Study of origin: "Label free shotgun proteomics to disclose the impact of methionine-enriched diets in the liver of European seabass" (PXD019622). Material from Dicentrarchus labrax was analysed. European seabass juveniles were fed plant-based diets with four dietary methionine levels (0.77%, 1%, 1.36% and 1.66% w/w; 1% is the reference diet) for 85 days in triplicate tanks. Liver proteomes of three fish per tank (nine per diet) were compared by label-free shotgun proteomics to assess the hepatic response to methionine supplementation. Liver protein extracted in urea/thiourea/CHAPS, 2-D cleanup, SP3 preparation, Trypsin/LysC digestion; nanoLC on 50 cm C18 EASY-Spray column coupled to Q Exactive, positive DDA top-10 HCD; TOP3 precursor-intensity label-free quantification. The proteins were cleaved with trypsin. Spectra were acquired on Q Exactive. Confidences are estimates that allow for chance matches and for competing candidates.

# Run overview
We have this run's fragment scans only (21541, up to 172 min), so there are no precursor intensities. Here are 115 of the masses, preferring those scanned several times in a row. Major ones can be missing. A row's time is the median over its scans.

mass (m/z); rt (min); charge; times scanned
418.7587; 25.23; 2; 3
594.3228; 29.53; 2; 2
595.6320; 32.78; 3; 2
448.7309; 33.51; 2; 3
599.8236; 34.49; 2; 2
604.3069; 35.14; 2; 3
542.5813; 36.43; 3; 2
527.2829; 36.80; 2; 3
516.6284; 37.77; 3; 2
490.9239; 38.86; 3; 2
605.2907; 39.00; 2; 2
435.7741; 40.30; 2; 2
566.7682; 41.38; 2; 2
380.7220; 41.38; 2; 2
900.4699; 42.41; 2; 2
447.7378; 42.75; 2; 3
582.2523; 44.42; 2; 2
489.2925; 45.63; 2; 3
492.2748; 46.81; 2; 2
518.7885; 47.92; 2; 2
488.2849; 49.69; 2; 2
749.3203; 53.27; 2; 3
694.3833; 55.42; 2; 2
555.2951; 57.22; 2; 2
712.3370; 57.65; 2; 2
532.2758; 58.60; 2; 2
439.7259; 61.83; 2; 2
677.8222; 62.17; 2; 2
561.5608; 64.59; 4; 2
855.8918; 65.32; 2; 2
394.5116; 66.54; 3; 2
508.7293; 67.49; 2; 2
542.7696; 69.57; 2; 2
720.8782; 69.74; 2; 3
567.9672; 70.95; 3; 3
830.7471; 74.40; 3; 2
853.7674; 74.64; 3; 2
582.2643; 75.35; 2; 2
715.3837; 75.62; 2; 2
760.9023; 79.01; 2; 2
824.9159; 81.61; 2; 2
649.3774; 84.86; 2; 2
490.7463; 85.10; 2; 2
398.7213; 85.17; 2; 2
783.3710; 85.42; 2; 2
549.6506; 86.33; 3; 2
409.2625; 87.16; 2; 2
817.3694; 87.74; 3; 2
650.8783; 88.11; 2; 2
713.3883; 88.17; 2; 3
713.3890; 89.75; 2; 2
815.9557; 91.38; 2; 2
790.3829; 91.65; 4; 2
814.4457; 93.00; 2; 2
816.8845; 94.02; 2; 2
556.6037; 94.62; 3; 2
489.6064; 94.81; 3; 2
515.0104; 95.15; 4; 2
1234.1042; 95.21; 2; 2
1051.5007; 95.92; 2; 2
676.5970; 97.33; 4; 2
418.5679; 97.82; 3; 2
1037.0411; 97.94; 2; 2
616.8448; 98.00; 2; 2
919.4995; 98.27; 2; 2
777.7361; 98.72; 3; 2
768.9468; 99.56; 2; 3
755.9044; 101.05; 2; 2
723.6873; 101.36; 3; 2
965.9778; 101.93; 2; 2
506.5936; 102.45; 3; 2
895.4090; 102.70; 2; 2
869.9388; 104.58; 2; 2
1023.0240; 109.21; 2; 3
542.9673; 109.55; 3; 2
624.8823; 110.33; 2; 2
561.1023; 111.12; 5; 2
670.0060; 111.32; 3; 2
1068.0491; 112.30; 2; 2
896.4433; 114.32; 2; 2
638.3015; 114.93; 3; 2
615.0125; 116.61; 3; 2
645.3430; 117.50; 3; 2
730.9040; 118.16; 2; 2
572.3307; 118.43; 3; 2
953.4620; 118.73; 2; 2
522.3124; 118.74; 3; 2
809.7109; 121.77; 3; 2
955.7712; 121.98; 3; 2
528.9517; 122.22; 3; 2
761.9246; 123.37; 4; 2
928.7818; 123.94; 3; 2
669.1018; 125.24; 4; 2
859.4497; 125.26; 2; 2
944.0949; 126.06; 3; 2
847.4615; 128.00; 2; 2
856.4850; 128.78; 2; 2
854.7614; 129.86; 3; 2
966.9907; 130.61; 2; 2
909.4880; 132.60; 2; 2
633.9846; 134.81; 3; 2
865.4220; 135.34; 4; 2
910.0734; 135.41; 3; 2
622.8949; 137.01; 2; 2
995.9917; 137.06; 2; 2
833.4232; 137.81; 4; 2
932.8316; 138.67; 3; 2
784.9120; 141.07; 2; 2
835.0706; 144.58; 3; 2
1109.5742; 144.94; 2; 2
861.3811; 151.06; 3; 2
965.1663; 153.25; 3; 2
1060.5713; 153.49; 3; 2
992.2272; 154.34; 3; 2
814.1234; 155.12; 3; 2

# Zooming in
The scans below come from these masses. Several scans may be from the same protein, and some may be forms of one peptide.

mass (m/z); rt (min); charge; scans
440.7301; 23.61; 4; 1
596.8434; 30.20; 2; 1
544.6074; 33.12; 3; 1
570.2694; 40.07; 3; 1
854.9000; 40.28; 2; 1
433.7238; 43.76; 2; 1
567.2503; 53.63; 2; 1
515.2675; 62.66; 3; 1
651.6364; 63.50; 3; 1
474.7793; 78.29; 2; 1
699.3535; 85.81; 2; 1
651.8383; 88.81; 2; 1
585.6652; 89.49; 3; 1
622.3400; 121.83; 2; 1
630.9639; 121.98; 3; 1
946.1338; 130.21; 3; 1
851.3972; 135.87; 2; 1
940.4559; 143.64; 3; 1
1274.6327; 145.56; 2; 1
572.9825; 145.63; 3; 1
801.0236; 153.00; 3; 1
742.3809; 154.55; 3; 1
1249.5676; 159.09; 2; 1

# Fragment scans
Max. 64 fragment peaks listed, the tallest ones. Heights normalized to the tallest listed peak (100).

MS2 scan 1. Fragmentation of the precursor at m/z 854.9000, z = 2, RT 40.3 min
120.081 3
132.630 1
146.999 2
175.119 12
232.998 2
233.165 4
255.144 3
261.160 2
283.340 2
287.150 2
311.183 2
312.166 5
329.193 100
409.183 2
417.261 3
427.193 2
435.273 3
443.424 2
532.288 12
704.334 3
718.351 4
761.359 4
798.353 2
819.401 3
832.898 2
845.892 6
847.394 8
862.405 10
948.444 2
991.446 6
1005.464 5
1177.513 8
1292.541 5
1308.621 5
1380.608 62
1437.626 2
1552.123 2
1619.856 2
Ions assigned: 120.081: imm(F), 175.119: y1, 233.165: a2, 255.144: y2-NH3, 261.160: b2, 311.183: y3-H2O, 312.166: y3-NH3, 329.193: y3, 417.261: b3, 427.193: y4-NH3, 532.288: b4, 704.334: y6, 718.351: b6, 761.359: y7, 798.353: y14++, 819.401: a7, 845.892: p-H2O++, 847.394: b7, 862.405: y8, 948.444: b8, 991.446: y9, 1005.464: b9, 1177.513: y11, 1292.541: y12, 1380.608: b12, 1437.626: b13
Ranked matches: {"IFRDGEETGPYDGPR": 0.99}
Source protein: Protein disulfide-isomerase (pdia3, A0A8C4DMZ4)

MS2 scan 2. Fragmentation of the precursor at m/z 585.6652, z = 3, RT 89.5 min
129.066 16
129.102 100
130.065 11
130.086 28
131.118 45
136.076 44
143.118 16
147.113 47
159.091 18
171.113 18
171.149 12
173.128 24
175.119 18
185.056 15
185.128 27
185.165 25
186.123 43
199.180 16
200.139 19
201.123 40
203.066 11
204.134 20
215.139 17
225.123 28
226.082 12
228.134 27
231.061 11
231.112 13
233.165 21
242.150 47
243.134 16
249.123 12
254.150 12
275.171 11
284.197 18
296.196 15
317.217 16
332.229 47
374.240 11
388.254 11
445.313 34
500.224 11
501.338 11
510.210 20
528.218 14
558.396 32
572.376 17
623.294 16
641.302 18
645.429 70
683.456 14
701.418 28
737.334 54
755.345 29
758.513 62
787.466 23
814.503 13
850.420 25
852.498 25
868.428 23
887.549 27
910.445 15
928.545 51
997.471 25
Ions assigned: 129.102: y1-H2O, 130.086: y1-NH3, 147.113: y1, 249.123: a2, 284.197: int(LLG), 332.229: y3, 445.313: y4, 500.224: a4, 510.210: b4-H2O, 528.218: b4, 558.396: y5, 623.294: b5-H2O, 641.302: b5, 645.429: y6, 737.334: b6-H2O, 755.345: b6, 758.513: y7, 850.420: b7-H2O, 868.428: b7, 887.549: y8, 997.471: b8
Ranked matches: {"EFNHINLELSLLGKK": 0.99}
Source protein: Large ribosomal subunit protein uL6 (rpl9, A0A8C4IW25)
Further peaks fit a co-eluting peptide: IQNLEALLQK [z=2] - 242.150: b2, 275.171: y2, 388.254: y3, 501.338: y4, 572.376: y5, 701.418: y6, 814.503: y7, 928.545: y8

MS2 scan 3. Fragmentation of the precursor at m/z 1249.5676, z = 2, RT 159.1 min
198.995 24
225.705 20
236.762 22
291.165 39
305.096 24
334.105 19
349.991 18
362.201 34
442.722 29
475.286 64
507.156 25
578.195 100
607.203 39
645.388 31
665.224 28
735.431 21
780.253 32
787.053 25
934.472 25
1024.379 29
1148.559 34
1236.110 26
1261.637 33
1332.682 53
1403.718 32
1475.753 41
Ions assigned: 291.165: y3, 305.096: b2, 334.105: int(MSD), 362.201: y4, 475.286: y5, 507.156: b4, 578.195: b5, 645.388: y7, 665.224: b6, 780.253: b7, 1024.379: b9, 1148.559: y11, 1261.637: y12, 1332.682: y13, 1403.718: y14
Ranked matches: {"[Acetyl]-MMSDASDMLAAALEQMDGIIAGSK": 0.99}
Source protein: PPFIA binding protein 1b (ppfibp1b, A0A8C4IHJ3)

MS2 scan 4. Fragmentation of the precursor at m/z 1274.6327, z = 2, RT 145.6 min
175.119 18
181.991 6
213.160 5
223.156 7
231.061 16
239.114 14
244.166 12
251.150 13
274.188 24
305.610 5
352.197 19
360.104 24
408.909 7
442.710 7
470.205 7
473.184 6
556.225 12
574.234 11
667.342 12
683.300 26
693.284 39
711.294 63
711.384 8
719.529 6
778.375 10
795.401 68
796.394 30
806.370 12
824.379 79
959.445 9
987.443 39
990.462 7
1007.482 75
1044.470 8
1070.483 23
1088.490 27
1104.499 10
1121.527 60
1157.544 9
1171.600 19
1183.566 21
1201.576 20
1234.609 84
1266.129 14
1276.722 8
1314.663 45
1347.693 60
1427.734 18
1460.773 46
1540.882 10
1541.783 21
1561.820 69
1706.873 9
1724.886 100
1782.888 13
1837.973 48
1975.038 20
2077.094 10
Ions assigned: 175.119: y1, 223.156: int(HL-CO), 231.061: b2, 239.114: int(TH), 251.150: int(HL), 274.188: y2, 352.197: int(LTH), 360.104: b3, 473.184: b4, 556.225: b5-H2O, 574.234: b5, 667.342: y5, 683.300: a6, 693.284: b6-H2O, 711.294: b6, 778.375: y6-NH3, 795.401: y6, 806.370: b7-H2O, 824.379: b7, 959.445: a8, 987.443: b8, 990.462: y8-NH3, 1007.482: y8, 1070.483: b9-H2O, 1088.490: b9, 1104.499: y9-NH3, 1121.527: y9, 1183.566: b10-H2O, 1201.576: b10, 1234.609: y10, 1266.129: p-NH3++, 1314.663: b11, 1347.693: y11, 1427.734: b12, 1460.773: y12, 1541.783: b13, 1561.820: y13, 1706.873: y14-H2O, 1724.886: y14, 1837.973: y15, 1975.038: y16
Ranked matches: {"DDELTHLYTLILNPDQTYEVR": 0.99}
Source protein: Calreticulin (CALR, M9QRZ6)

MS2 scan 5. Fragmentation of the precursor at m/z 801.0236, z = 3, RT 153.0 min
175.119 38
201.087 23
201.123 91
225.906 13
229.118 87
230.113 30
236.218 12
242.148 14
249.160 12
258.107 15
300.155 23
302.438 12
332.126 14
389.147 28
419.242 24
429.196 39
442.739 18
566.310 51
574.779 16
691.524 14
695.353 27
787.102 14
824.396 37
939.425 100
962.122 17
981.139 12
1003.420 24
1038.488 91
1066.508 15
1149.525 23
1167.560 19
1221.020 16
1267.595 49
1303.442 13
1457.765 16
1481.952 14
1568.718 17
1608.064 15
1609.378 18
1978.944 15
Ions assigned: 175.119: y1, 201.087: int(AE), 201.123: a2, 229.118: b2, 230.113: int(TQ), 258.107: int(QE), 300.155: b3, 332.126: int(AEM), 389.147: int(EMQ), 419.242: y3, 429.196: b4, 566.310: y4, 574.779: y9-H2O++, 695.353: y5, 824.396: y6, 939.425: y7, 1003.420: b8, 1038.488: y8, 1149.525: y9-NH3, 1267.595: y10
Ranked matches: {"DLAEMQEWMTQVDEEFLMR": 0.99}
Source protein: Utrophin (utrn, A0A8C4ESG3)

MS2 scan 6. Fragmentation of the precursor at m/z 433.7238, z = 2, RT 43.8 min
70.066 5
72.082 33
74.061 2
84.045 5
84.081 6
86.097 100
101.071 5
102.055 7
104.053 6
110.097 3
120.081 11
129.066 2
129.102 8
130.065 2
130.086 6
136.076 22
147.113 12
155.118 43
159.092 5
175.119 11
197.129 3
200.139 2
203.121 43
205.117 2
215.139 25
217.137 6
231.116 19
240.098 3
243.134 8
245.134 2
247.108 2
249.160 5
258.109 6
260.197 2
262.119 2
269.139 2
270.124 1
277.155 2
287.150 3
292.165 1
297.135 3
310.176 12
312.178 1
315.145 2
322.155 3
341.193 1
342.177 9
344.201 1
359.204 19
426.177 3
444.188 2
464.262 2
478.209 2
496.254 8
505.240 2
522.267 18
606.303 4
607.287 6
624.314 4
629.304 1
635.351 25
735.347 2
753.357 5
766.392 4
Ions assigned: 84.045: imm(E-H2O), 86.097: imm(L/I), 101.071: imm(Q), 102.055: imm(E), 136.076: imm(Y), 175.119: y1, 215.139: a2, 243.134: b2, 496.254: y4, 606.303: y5-H2O, 607.287: y5-NH3, 624.314: y5, 735.347: y6-H2O, 753.357: y6
Ranked matches: {"IEQYASR": 0.55}
Source protein: Utrophin (utrn, A0A8C4ESG3), if the peptide is right

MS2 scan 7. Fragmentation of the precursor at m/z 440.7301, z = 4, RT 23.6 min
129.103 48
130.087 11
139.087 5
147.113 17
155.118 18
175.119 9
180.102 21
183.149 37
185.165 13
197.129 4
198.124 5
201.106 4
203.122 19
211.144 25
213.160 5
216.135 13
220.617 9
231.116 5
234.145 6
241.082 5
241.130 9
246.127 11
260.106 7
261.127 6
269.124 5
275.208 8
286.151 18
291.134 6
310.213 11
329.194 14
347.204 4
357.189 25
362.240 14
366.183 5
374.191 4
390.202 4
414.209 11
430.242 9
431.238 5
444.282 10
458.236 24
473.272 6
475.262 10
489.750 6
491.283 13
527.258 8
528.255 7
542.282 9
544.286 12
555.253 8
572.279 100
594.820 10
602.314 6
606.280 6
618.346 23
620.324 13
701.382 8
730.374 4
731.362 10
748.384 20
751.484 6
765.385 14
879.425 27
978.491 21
Ions assigned: 129.103: y1-H2O, 130.087: y1-NH3, 147.113: y1, 183.149: int(PL-CO), 185.165: int(LV-CO), 198.124: int(SK-H2O), 203.122: int(VM-CO), 211.144: int(PL), 213.160: int(LV), 216.135: int(SK), 220.617: b4-H2O++, 231.116: int(VM), 260.106: int(MQ), 269.124: b2-NH3, 275.208: y2, 286.151: b2, 310.213: int(PLV), 329.194: a3, 357.189: b3, 362.240: y3, 366.183: y6-NH3++, 430.242: a4, 458.236: b4, 473.272: y4-H2O, 489.750: y8++, 491.283: y4, 544.286: a5, 555.253: b5-NH3, 572.279: b5, 594.820: y10++, 602.314: y5-H2O, 620.324: y5, 730.374: y6-H2O, 731.362: y6-NH3, 748.384: y6, 765.385: b7-NH3, 879.425: y7, 978.491: y8
Ranked matches: {"REATNPLVMQEESKK": 0.99}
Source protein: Protein disulfide-isomerase (pdia3, A0A8C4DMZ4)

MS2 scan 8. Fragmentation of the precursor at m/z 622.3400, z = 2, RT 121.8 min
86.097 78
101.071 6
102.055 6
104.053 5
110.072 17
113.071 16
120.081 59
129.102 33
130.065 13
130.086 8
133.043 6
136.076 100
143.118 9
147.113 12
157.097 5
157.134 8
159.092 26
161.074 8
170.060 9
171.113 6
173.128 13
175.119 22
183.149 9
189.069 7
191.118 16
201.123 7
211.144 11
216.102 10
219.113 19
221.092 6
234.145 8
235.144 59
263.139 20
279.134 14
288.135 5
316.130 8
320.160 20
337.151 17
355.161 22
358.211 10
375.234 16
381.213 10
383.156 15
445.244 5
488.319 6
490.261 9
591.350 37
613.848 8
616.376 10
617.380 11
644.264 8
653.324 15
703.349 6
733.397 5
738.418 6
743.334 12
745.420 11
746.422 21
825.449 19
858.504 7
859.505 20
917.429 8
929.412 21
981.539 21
Ions assigned: 86.097: imm(L/I), 120.081: imm(F), 129.102: y1-H2O, 130.086: y1-NH3, 136.076: imm(Y), 147.113: y1, 157.097: int(GV), 183.149: int(PL-CO), 211.144: int(PL), 221.092: int(YG), 234.145: y2, 235.144: a2, 263.139: b2, 320.160: b3, 358.211: int(FPL), 381.213: y3, 445.244: int(SFPL), 591.350: y5, 653.324: b6, 738.418: y6, 825.449: y7, 981.539: y9
Ranked matches: {"VYGVSFPLFSK": 0.99}
Source protein: Glutathione peroxidase (gpx7, A0A8C4ERK9)

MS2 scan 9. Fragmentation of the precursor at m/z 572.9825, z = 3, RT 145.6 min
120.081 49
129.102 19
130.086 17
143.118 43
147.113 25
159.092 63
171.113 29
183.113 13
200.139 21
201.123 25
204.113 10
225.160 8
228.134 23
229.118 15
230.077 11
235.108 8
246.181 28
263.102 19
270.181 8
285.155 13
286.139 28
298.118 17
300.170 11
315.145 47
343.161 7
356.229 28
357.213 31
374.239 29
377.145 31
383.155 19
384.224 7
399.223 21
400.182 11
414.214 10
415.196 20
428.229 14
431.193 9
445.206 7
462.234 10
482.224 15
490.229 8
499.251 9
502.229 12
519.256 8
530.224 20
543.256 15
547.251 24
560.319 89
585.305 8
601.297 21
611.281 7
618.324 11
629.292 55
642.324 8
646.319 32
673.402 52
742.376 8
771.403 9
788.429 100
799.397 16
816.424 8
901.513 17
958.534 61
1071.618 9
Ions assigned: 120.081: imm(F), 129.102: y1-H2O, 130.086: y1-NH3, 143.118: int(IG-CO), 147.113: y1, 159.092: imm(W), 171.113: int(IG), 200.139: int(NI-CO), 201.123: int(LD-CO), 228.134: int(NI), 229.118: int(LD), 230.077: int(DN), 235.108: a2, 246.181: y2, 263.102: b2, 270.181: int(IGV), 285.155: int(NIG), 286.139: int(GLD), 300.170: int(LW), 315.145: int(WQ), 343.161: int(DNI), 356.229: y3-H2O, 357.213: y3-NH3, 374.239: y3, 377.145: b3, 384.224: int(NIGV), 399.223: int(LGLD), 400.182: int(DNIG), 414.214: int(WQV), 415.196: int(DLW), 428.229: int(LWQ), 462.234: a4, 490.229: b4, 519.256: a5, 530.224: b5-NH3, 543.256: int(DLWQ), 547.251: b5, 560.319: y4, 618.324: a6, 629.292: b6-NH3, 646.319: b6, 673.402: y5, 742.376: b7-NH3, 771.403: y6-NH3, 788.429: y6, 799.397: b8-NH3, 816.424: b8, 901.513: y7, 958.534: y8, 1071.618: y9
Ranked matches: {"FDNIGVLGLDLWQVK": 0.99}
Source protein: Calreticulin (CALR, M9QRZ6)

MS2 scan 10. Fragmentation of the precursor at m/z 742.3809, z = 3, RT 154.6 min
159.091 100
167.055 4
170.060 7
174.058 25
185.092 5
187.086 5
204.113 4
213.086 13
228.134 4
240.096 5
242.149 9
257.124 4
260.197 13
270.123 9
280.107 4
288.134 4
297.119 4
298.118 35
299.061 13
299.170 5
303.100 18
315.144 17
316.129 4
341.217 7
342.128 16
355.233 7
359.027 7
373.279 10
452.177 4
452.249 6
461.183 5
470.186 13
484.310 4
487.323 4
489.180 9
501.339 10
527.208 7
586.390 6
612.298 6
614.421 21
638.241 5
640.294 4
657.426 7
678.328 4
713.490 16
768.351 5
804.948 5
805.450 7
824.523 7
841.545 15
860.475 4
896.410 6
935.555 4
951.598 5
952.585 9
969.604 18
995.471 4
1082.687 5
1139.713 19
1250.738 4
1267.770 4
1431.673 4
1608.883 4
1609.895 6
Ions assigned: 159.091: imm(W), 174.058: b1, 185.092: int(PD-CO), 213.086: int(PD), 228.134: int(QV), 242.149: int(LQ), 257.124: int(QQ), 260.197: y2, 288.134: int(EW-CO), 298.118: int(EW-H2O), 299.170: int(QGL), 303.100: b2, 315.144: int(WQ), 316.129: int(EW), 341.217: int(QVL), 342.128: int(PDE), 355.233: int(LQL), 373.279: y3, 461.183: a3, 470.186: int(QPDE), 484.310: y4-NH3, 489.180: b3, 501.339: y4, 527.208: int(PDEQG), 614.421: y5, 640.294: int(PDEQGL), 713.490: y6, 804.948: y14++, 805.450: y14++ iso1, 824.523: y7-NH3, 841.545: y7, 860.475: y15-NH3++, 952.585: y8-NH3, 969.604: y8, 1082.687: y9, 1139.713: y10, 1250.738: y11-NH3, 1267.770: y11, 1608.883: y14, 1609.895: y14 iso1
Ranked matches: {"[Acetyl]-MEWQPDEQGLQQVLQLLK": 0.99}
Source protein: Importin N-terminal domain-containing protein (A0A8P4KL75)

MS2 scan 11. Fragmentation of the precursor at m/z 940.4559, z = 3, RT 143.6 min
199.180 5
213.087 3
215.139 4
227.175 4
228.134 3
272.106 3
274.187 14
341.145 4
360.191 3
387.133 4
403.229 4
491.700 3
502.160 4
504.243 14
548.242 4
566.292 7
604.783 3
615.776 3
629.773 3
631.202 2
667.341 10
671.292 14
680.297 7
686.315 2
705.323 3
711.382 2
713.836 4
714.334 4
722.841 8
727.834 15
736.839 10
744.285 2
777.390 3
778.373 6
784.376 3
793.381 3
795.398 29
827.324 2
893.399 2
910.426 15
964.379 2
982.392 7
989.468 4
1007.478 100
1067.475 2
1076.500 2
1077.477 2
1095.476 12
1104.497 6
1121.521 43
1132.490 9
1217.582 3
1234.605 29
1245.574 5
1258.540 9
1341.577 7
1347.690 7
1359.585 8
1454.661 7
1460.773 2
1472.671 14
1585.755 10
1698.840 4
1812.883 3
Compared with scan 4, this peptide measures about 271.10 Da heavier. Shared peaks include that scan's y2, y5, y6, y8, y9, y10, y11 and y12. Moved by the same mass: that scan's b2 to 502.160 (b4 here), b3 to 631.202 (b5 here), b4 to 744.285 (b6 here), b6 to 982.392 (b8 here), b7 to 1095.476 (b9 here).
Ions assigned: 199.180: int(LI-CO), 213.087: int(PD), 215.139: int(LT), 227.175: int(LI), 228.134: int(LN), 272.106: b2, 274.187: y2, 341.145: int(PDQ), 387.133: b3, 403.229: y3, 491.700: b8++, 502.160: b4, 504.243: y8++, 548.242: b9++, 566.292: y4, 629.773: b10++, 631.202: b5, 667.341: y5, 671.292: b11-H2O++, 680.297: b11++, 727.834: b12-H2O++, 736.839: b12++, 744.285: b6, 777.390: y6-H2O, 778.373: y6-NH3, 784.376: b13-H2O++, 793.381: b13++, 795.398: y6, 827.324: b7-H2O, 893.399: y7-NH3, 910.426: y7, 964.379: b8-H2O, 982.392: b8, 989.468: y8-H2O, 1007.478: y8, 1067.475: a9, 1095.476: b9, 1104.497: y9-NH3, 1121.521: y9, 1217.582: y10-NH3, 1234.605: y10, 1258.540: b10, 1341.577: b11-H2O, 1347.690: y11, 1359.585: b11, 1454.661: b12-H2O, 1460.773: y12, 1472.671: b12, 1585.755: b13, 1698.840: b14, 1812.883: b15
Ranked matches: {"C[Pyro-carbamidomethyl]KDDELTHLYTLILNPDQTYEVR": 0.75}
Source protein: Calreticulin (CALR, M9QRZ6), if the peptide is right

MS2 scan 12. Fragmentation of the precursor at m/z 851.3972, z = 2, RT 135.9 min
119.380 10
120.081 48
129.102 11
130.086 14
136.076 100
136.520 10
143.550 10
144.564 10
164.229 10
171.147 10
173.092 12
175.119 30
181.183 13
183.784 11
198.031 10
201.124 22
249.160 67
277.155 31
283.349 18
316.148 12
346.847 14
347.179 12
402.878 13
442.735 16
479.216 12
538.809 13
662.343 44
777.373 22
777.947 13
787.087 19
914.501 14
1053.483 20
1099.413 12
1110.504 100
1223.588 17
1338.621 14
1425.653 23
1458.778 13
Ions assigned: 120.081: imm(F), 136.076: imm(Y), 175.119: y1, 249.160: a2, 277.155: b2, 316.148: int(SDI), 479.216: b4, 662.343: y5, 777.373: y6, 1053.483: y8, 1110.504: y9, 1223.588: y10, 1338.621: y11, 1425.653: y12
Ranked matches: {"LYSDIGFEDGWLMR": 0.99}
Source protein: Phospholipase A2, group XV (pla2g15, A0A8P4GFL9)

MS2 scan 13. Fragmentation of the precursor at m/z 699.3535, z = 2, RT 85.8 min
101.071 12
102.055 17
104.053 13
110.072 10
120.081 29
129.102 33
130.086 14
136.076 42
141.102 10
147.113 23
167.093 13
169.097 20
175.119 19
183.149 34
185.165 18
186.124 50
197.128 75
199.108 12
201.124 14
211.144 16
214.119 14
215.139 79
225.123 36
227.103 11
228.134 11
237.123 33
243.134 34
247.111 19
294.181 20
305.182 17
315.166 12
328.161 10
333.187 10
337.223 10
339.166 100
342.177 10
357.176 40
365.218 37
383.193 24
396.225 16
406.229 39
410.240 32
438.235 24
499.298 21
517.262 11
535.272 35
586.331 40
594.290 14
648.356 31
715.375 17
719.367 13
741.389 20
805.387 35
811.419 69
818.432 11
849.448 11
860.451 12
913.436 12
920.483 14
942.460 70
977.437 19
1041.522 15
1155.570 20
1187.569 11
Ions assigned: 102.055: a1, 104.053: imm(M), 129.102: y1-H2O, 130.086: y1-NH3, 136.076: imm(Y), 147.113: y1, 186.124: int(NV-CO), 201.124: y2-NH3, 214.119: int(NV), 215.139: a2, 225.123: b2-H2O, 228.134: int(LN), 243.134: b2, 305.182: y3, 339.166: b3-H2O, 357.176: b3, 406.229: y4, 438.235: b4-H2O, 517.262: y5-H2O, 535.272: y5, 648.356: y6, 811.419: y7, 942.460: y8, 1041.522: y9, 1155.570: y10
Ranked matches: {"ELNVMYIETSAK": 0.99}
Source protein: Ras-related protein Rab-41 (rab41, A0A8P4KTM5)

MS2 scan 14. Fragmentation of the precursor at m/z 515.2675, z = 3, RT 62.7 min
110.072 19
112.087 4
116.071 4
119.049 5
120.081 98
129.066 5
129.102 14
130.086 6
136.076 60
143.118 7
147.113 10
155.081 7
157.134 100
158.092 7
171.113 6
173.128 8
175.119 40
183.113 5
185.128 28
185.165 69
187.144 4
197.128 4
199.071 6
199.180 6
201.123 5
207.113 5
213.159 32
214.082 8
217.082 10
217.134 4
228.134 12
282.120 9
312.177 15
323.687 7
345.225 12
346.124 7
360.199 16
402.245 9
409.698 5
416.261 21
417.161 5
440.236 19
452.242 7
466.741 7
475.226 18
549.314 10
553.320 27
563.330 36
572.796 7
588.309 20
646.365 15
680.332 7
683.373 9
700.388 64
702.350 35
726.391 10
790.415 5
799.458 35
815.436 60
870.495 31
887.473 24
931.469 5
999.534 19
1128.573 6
Ions assigned: 110.072: imm(H), 112.087: imm(R-NH3), 120.081: imm(F), 143.118: int(LG-CO), 157.134: a2, 158.092: y1-NH3, 171.113: int(LG), 175.119: y1, 185.128: b2, 199.071: int(SE-H2O), 217.082: int(SE), 312.177: y2, 346.124: int(SEE), 417.161: int(SEEA), 440.236: y3, 553.320: y4, 680.332: y12++, 700.388: y5, 799.458: y6, 870.495: y7, 999.534: y8, 1128.573: y9
Ranked matches: {"ALGSSEEAVFLQHR": 0.99}
Source protein: Utrophin (utrn, A0A8C4ESG3)
Further peaks fit a co-eluting peptide: LVLNIDNAR [z=2] - 213.159: b2, 360.199: y3, 475.226: y4, 588.309: y5, 702.350: y6, 815.436: y7

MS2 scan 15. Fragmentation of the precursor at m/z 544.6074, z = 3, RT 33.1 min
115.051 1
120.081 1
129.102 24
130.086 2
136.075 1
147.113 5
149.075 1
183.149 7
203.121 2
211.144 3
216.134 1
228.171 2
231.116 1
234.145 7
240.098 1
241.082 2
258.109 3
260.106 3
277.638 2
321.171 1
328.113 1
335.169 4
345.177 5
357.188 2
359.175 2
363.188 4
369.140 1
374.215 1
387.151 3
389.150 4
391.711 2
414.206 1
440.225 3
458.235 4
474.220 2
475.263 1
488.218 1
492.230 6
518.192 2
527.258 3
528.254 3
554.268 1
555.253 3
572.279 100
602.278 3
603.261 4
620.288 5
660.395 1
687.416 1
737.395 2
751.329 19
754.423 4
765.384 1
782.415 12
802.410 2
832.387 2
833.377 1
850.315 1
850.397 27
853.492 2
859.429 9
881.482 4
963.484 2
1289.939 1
Compared with scan 7, the neutral mass is about 128.09 Da lighter. Recurring here: that scan's b3, b4, b5 and y1. Moved by the same mass: scan 7's y3 to 234.145 (y2 here), y4 to 363.188 (y3 here), y5 to 492.230 (y4 here), y6 to 620.288 (y5 here), y7 to 751.329 (y6 here).
Ions assigned: 129.102: y1-H2O, 130.086: y1-NH3, 147.113: y1, 183.149: int(PL-CO), 203.121: int(VM-CO), 211.144: int(PL), 216.134: y2-H2O, 231.116: int(VM), 234.145: y2, 240.098: int(QE-H2O), 258.109: int(QE), 260.106: int(MQ), 277.638: b5-H2O++, 335.169: b6++, 345.177: y3-H2O, 357.188: b3, 359.175: int(VMQ), 363.188: y3, 369.140: int(QEE-H2O), 387.151: int(QEE), 389.150: int(MQE), 391.711: b7++, 440.225: b4-H2O, 458.235: b4, 474.220: y4-H2O, 488.218: int(VMQE), 492.230: y4, 518.192: int(MQEE), 554.268: b5-H2O, 555.253: b5-NH3, 572.279: b5, 602.278: y5-H2O, 603.261: y5-NH3, 620.288: y5, 751.329: y6, 754.423: a7, 765.384: b7-NH3, 782.415: b7, 832.387: y7-H2O, 833.377: y7-NH3, 850.397: y7, 853.492: a8, 881.482: b8, 963.484: y8
Ranked matches: {"REATNPLVMQEESK": 0.99}
Source protein: Protein disulfide-isomerase (pdia3, A0A8C4DMZ4)

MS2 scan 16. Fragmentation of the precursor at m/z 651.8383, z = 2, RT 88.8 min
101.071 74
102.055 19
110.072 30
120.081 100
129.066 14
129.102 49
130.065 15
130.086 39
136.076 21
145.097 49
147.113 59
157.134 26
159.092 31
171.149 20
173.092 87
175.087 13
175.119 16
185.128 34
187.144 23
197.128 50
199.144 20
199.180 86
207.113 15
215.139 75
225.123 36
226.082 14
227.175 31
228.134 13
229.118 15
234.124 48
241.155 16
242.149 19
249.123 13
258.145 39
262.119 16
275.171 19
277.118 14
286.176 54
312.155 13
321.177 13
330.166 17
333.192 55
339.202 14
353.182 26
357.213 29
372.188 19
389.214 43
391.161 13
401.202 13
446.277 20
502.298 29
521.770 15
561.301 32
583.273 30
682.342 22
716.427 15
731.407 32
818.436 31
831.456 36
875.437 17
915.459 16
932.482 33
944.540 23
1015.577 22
Ions assigned: 101.071: imm(Q), 102.055: a1, 129.102: y1-H2O, 130.086: y1-NH3, 147.113: y1, 159.092: imm(W), 215.139: a2, 225.123: b2-H2O, 258.145: int(SGI), 333.192: y2, 353.182: b3-H2O, 372.188: int(NSGI), 446.277: y3, 521.770: y9-H2O++, 561.301: y4, 731.407: y6, 818.436: y7, 915.459: y8-NH3, 932.482: y8
Ranked matches: {"ELQNSGIDLWK": 0.99}
Source protein: Glutathione reductase (A0A8J9WC35)
Further peaks fit a co-eluting peptide: TAIAIDTIINQK [z=2] - 173.092: b2, 275.171: y2, 286.176: b3, 357.213: b4, 389.214: y3, 502.298: y4, 716.427: y6, 831.456: y7, 944.540: y8, 1015.577: y9

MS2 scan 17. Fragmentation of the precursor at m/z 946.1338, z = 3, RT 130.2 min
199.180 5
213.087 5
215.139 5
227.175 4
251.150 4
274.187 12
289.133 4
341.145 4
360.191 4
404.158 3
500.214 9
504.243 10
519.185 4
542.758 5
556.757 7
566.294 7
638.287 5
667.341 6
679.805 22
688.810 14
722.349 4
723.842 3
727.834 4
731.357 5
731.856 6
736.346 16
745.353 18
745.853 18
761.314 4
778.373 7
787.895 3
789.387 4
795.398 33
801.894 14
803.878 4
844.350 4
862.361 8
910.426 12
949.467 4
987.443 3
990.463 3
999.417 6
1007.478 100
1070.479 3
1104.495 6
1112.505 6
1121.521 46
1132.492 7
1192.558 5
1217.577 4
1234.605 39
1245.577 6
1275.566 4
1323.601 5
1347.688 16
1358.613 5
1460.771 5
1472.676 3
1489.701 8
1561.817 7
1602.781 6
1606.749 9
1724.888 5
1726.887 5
Against scan 4, this peptide measures about 288.13 Da heavier. Shared peaks include that scan's y6, y8, y9, y10, y11, y12, y13 and y14. Shifted by that mass: scan 4's b2 to 519.185 (b4 here), b4 to 761.314 (b6 here), b5 to 862.361 (b7 here), b6 to 999.417 (b8 here), b7 to 1112.505 (b9 here).
Ions assigned: 199.180: int(LI-CO), 213.087: int(PD), 215.139: int(LT), 227.175: int(LI), 251.150: int(HL), 274.187: y2, 289.133: b2, 341.145: int(PDQ), 404.158: b3, 500.214: b8++, 504.243: y8++, 519.185: b4, 556.757: b9++, 566.294: y4, 638.287: b10++, 667.341: y5, 679.805: b11-H2O++, 688.810: b11++, 736.346: b12-H2O++, 745.353: b12++, 745.853: b12++ iso1, 761.314: b6, 778.373: y6-NH3, 795.398: y6, 801.894: b13++, 844.350: b7-H2O, 862.361: b7, 910.426: y7, 999.417: b8, 1007.478: y8, 1104.495: y9-NH3, 1112.505: b9, 1121.521: y9, 1217.577: b20++, 1234.605: y10, 1275.566: b10, 1347.688: y11, 1358.613: b11-H2O, 1460.771: y12, 1472.676: b12-NH3, 1489.701: b12, 1561.817: y13, 1602.781: b13, 1724.888: y14
Ranked matches: {"C[Carbamidomethyl]KDDELTHLYTLILNPDQTYEVR": 0.99}
Source protein: Calreticulin (CALR, M9QRZ6)

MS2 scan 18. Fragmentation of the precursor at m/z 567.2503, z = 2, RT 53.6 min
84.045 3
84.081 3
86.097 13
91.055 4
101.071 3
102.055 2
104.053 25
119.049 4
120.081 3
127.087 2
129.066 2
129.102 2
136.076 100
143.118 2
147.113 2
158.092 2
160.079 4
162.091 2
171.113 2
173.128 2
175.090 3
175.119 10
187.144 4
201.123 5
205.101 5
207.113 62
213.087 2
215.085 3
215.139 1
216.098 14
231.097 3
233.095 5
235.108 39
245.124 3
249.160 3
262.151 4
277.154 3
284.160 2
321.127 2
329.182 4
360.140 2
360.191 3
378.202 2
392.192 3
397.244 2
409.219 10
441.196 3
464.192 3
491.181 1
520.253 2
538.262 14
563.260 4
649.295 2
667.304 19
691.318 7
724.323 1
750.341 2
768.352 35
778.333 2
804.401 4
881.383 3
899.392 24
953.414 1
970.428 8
Ions assigned: 84.045: imm(E-H2O), 102.055: imm(E), 104.053: imm(M), 120.081: imm(F), 136.076: imm(Y), 158.092: y1-NH3, 175.119: y1, 205.101: int(MT-CO), 207.113: a2, 213.087: int(TE-H2O), 215.085: int(MT-H2O), 231.097: int(TE), 233.095: int(MT), 235.108: b2, 245.124: y2-NH3, 262.151: y2, 360.140: int(TEE), 392.192: y3-NH3, 409.219: y3, 441.196: y7-H2O++, 491.181: int(MTEE), 520.253: y4-H2O, 538.262: y4, 649.295: y5-H2O, 667.304: y5, 750.341: y6-H2O, 768.352: y6, 881.383: y7-H2O, 899.392: y7, 970.428: y8
Ranked matches: {"YAMTEEFSR": 0.99}
Source protein: Protein disulfide-isomerase (pdia3, A0A8C4DMZ4)
Further peaks fit a co-eluting peptide: TNLLQVC[Carbamidomethyl]ER [z=2] - 216.098: b2, 329.182: b3, 464.192: y3, 563.260: y4, 691.318: y5, 804.401: y6

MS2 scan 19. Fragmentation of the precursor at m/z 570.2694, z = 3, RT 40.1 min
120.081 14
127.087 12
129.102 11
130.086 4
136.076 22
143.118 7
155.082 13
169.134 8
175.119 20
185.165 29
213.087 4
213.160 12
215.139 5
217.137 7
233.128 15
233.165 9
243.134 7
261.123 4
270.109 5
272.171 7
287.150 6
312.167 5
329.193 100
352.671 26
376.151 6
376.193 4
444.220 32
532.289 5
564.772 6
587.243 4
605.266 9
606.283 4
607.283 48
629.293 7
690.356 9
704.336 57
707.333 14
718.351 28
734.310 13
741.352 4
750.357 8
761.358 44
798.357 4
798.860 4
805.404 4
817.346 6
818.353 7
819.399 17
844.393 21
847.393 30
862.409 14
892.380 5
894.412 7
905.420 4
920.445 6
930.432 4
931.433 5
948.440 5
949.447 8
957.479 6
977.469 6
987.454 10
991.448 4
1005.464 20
The same neutral mass as scan 1, in a different charge state and at about the same time. Shared peaks include that scan's b9, y1, y3, y6, y7, y8, y9 and y14++.
Ions assigned: 120.081: imm(F), 127.087: int(GP-CO), 136.076: imm(Y), 155.082: int(GP), 175.119: y1, 233.128: int(PY-CO), 233.165: a2, 261.123: int(PY), 270.109: int(DGP), 272.171: y2, 312.167: y3-NH3, 329.193: y3, 352.671: y6++, 376.151: int(PYD), 444.220: y4, 532.289: b4, 607.283: y5, 690.356: a6, 704.336: y6, 718.351: b6, 761.358: y7, 798.357: y14++, 798.860: y14++ iso1, 819.399: a7, 844.393: y8-H2O, 847.393: b7, 862.409: y8, 920.445: a8, 930.432: b8-H2O, 931.433: b8-H2O iso1, 948.440: b8, 977.469: a9, 987.454: b9-H2O, 991.448: y9, 1005.464: b9
Ranked matches: {"IFRDGEETGPYDGPR": 0.99}
Source protein: Protein disulfide-isomerase (pdia3, A0A8C4DMZ4)

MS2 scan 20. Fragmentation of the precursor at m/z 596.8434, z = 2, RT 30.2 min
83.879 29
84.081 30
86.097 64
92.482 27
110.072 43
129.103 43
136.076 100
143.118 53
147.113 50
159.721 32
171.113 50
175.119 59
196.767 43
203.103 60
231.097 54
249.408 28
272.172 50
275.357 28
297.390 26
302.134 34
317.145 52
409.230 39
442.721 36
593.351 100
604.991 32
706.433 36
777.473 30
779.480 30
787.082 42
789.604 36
Ions assigned: none made
Ranked matches: no confident match

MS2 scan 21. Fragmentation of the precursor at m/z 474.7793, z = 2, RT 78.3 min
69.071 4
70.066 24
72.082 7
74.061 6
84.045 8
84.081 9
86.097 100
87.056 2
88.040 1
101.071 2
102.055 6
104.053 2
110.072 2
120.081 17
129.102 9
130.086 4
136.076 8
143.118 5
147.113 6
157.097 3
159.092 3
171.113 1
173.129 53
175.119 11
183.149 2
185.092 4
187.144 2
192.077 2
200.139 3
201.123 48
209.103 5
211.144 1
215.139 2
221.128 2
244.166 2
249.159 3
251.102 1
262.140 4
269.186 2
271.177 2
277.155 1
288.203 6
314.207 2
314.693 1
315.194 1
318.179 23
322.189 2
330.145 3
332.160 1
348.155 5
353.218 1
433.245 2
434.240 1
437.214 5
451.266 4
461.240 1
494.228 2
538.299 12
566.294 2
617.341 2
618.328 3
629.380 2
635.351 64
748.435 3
Ions assigned: 70.066: imm(P), 86.097: imm(L/I), 136.076: imm(Y), 157.097: int(PS-CO), 173.129: a2, 175.119: y1, 183.149: int(IP-CO), 185.092: int(PS), 201.123: b2, 211.144: int(IP), 249.159: int(YI-CO), 251.102: int(SY), 271.177: y2-NH3, 277.155: int(YI), 288.203: y2, 314.207: b3, 318.179: y5++, 330.145: int(PSY-H2O), 348.155: int(PSY), 434.240: y3-NH3, 451.266: y3, 461.240: int(IPSY), 538.299: y4, 617.341: y5-H2O, 618.328: y5-NH3, 635.351: y5, 748.435: y6
Ranked matches: {"SLIPSYIR": 0.99}
Source protein: Ras-related protein Rab-41 (rab41, A0A8P4KTM5)

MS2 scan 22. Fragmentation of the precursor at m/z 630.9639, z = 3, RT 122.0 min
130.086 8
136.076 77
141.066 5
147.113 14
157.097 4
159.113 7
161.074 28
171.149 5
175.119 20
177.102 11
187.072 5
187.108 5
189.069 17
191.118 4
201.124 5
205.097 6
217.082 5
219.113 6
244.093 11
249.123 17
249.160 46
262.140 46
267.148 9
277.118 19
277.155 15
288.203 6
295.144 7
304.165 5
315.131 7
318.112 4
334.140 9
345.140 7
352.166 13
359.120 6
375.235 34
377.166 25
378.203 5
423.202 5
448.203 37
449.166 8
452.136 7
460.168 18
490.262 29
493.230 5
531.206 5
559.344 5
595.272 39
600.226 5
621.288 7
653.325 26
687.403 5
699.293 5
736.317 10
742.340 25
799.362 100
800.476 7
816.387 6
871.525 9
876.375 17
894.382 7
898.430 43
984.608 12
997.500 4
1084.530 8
Ions assigned: 130.086: y1-NH3, 136.076: imm(Y), 147.113: y1, 157.097: int(VG), 159.113: int(SV-CO), 177.102: int(GF-CO), 187.072: int(DA), 187.108: int(SV), 191.118: int(FA-CO), 205.097: int(GF), 217.082: int(TD), 219.113: int(FA), 244.093: int(DQ), 249.160: a2, 262.140: y2, 267.148: int(FF-CO), 277.155: b2, 295.144: int(FF), 304.165: int(VGF), 315.131: int(QDA), 334.140: int(FAD), 345.140: int(TDQ), 352.166: int(GFF), 359.120: int(DQD), 377.166: y3, 378.203: b3, 423.202: int(GFFA), 448.203: y4, 449.166: int(FADD), 460.168: int(TDQD), 493.230: b4, 595.272: y5, 621.288: b5, 736.317: b6, 742.340: y6, 799.362: y7, 876.375: b8-H2O, 894.382: b8, 898.430: y8, 997.500: y9, 1084.530: y10
Ranked matches: {"YITDQDASVVGFFADDK": 0.99}
Source protein: Protein disulfide-isomerase (pdia3, A0A8C4DMZ4)

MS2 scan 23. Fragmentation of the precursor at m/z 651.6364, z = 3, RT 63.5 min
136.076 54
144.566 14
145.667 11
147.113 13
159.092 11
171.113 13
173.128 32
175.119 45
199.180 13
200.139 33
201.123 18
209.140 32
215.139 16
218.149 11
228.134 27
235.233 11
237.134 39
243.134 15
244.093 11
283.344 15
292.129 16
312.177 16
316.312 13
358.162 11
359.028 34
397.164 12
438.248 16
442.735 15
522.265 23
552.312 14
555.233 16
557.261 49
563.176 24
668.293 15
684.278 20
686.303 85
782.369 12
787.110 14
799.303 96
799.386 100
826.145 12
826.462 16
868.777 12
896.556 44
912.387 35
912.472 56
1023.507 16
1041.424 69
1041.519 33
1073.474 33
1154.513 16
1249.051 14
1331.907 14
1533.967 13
Ions assigned: 175.119: y1, 209.140: a2, 215.139: int(IE-CO), 237.134: b2, 243.134: int(IE), 244.093: int(EN), 312.177: y2, 358.162: int(EDI), 397.164: b3, 555.233: b5, 557.261: y4, 668.293: y5-H2O, 684.278: b6, 686.303: y5, 799.303: b7, 799.386: y6, 912.387: b8, 912.472: y7, 1023.507: y8-H2O, 1041.424: b9, 1041.519: y8, 1154.513: b10
Ranked matches: {"HVC[Carbamidomethyl]TGEDIEIIENMHR": 0.99}
Source protein: RNA helicase (ifih1, A0A8C4HNZ0)

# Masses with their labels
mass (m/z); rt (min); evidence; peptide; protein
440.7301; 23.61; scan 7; REATNPLVMQEESKK; pdia3
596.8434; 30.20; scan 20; unknown; -
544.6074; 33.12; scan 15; REATNPLVMQEESK; pdia3
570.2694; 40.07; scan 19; IFRDGEETGPYDGPR; pdia3
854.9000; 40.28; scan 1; IFRDGEETGPYDGPR; pdia3
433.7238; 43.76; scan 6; IEQYASR (uncertain); utrn, if the peptide is right
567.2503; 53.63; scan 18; YAMTEEFSR; pdia3
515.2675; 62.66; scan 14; ALGSSEEAVFLQHR; utrn
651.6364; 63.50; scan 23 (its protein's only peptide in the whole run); HVC[Carbamidomethyl]TGEDIEIIENMHR; ifih1 (rests on one peptide)
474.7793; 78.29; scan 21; SLIPSYIR; rab41
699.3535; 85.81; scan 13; ELNVMYIETSAK; rab41
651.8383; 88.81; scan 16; ELQNSGIDLWK; Glutathione reductase (A0A8J9WC35)
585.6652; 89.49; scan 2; EFNHINLELSLLGKK; rpl9
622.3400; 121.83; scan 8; VYGVSFPLFSK; gpx7
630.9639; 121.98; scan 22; YITDQDASVVGFFADDK; pdia3
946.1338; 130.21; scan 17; C[Carbamidomethyl]KDDELTHLYTLILNPDQTYEVR; CALR
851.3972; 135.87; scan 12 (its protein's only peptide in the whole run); LYSDIGFEDGWLMR; pla2g15 (rests on one peptide)
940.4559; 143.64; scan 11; C[Pyro-carbamidomethyl]KDDELTHLYTLILNPDQTYEVR (uncertain); CALR, if the peptide is right
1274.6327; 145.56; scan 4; DDELTHLYTLILNPDQTYEVR; CALR
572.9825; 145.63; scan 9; FDNIGVLGLDLWQVK; CALR
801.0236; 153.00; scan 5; DLAEMQEWMTQVDEEFLMR; utrn
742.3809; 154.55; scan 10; [Acetyl]-MEWQPDEQGLQQVLQLLK; Importin N-terminal domain-containing protein (A0A8P4KL75)
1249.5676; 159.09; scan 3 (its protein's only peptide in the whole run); [Acetyl]-MMSDASDMLAAALEQMDGIIAGSK; ppfibp1b (rests on one peptide)

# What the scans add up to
- Scans 1, 7, 15, 18, 19 and 22: 5 peptides of Protein disulfide-isomerase (pdia3, A0A8C4DMZ4). These scans cover residues 102-116, 145-161, 333-341 and 479-493 of its 508 residues.
- Scans 4, 9 and 17: 3 peptides of Calreticulin (CALR, M9QRZ6). These scans cover residues 164-186 and 309-323 of its 426 residues. Scan 11 may belong here too.
- Scans 5 and 14: 2 peptides of Utrophin (utrn, A0A8C4ESG3). These scans cover residues 1109-1127 and 2646-2659 of its 3546 residues. Scan 6 may belong here too.
- Scans 13 and 21: 2 peptides of Ras-related protein Rab-41 (rab41, A0A8P4KTM5). These scans cover residues 80-87 and 150-161 of its 211 residues.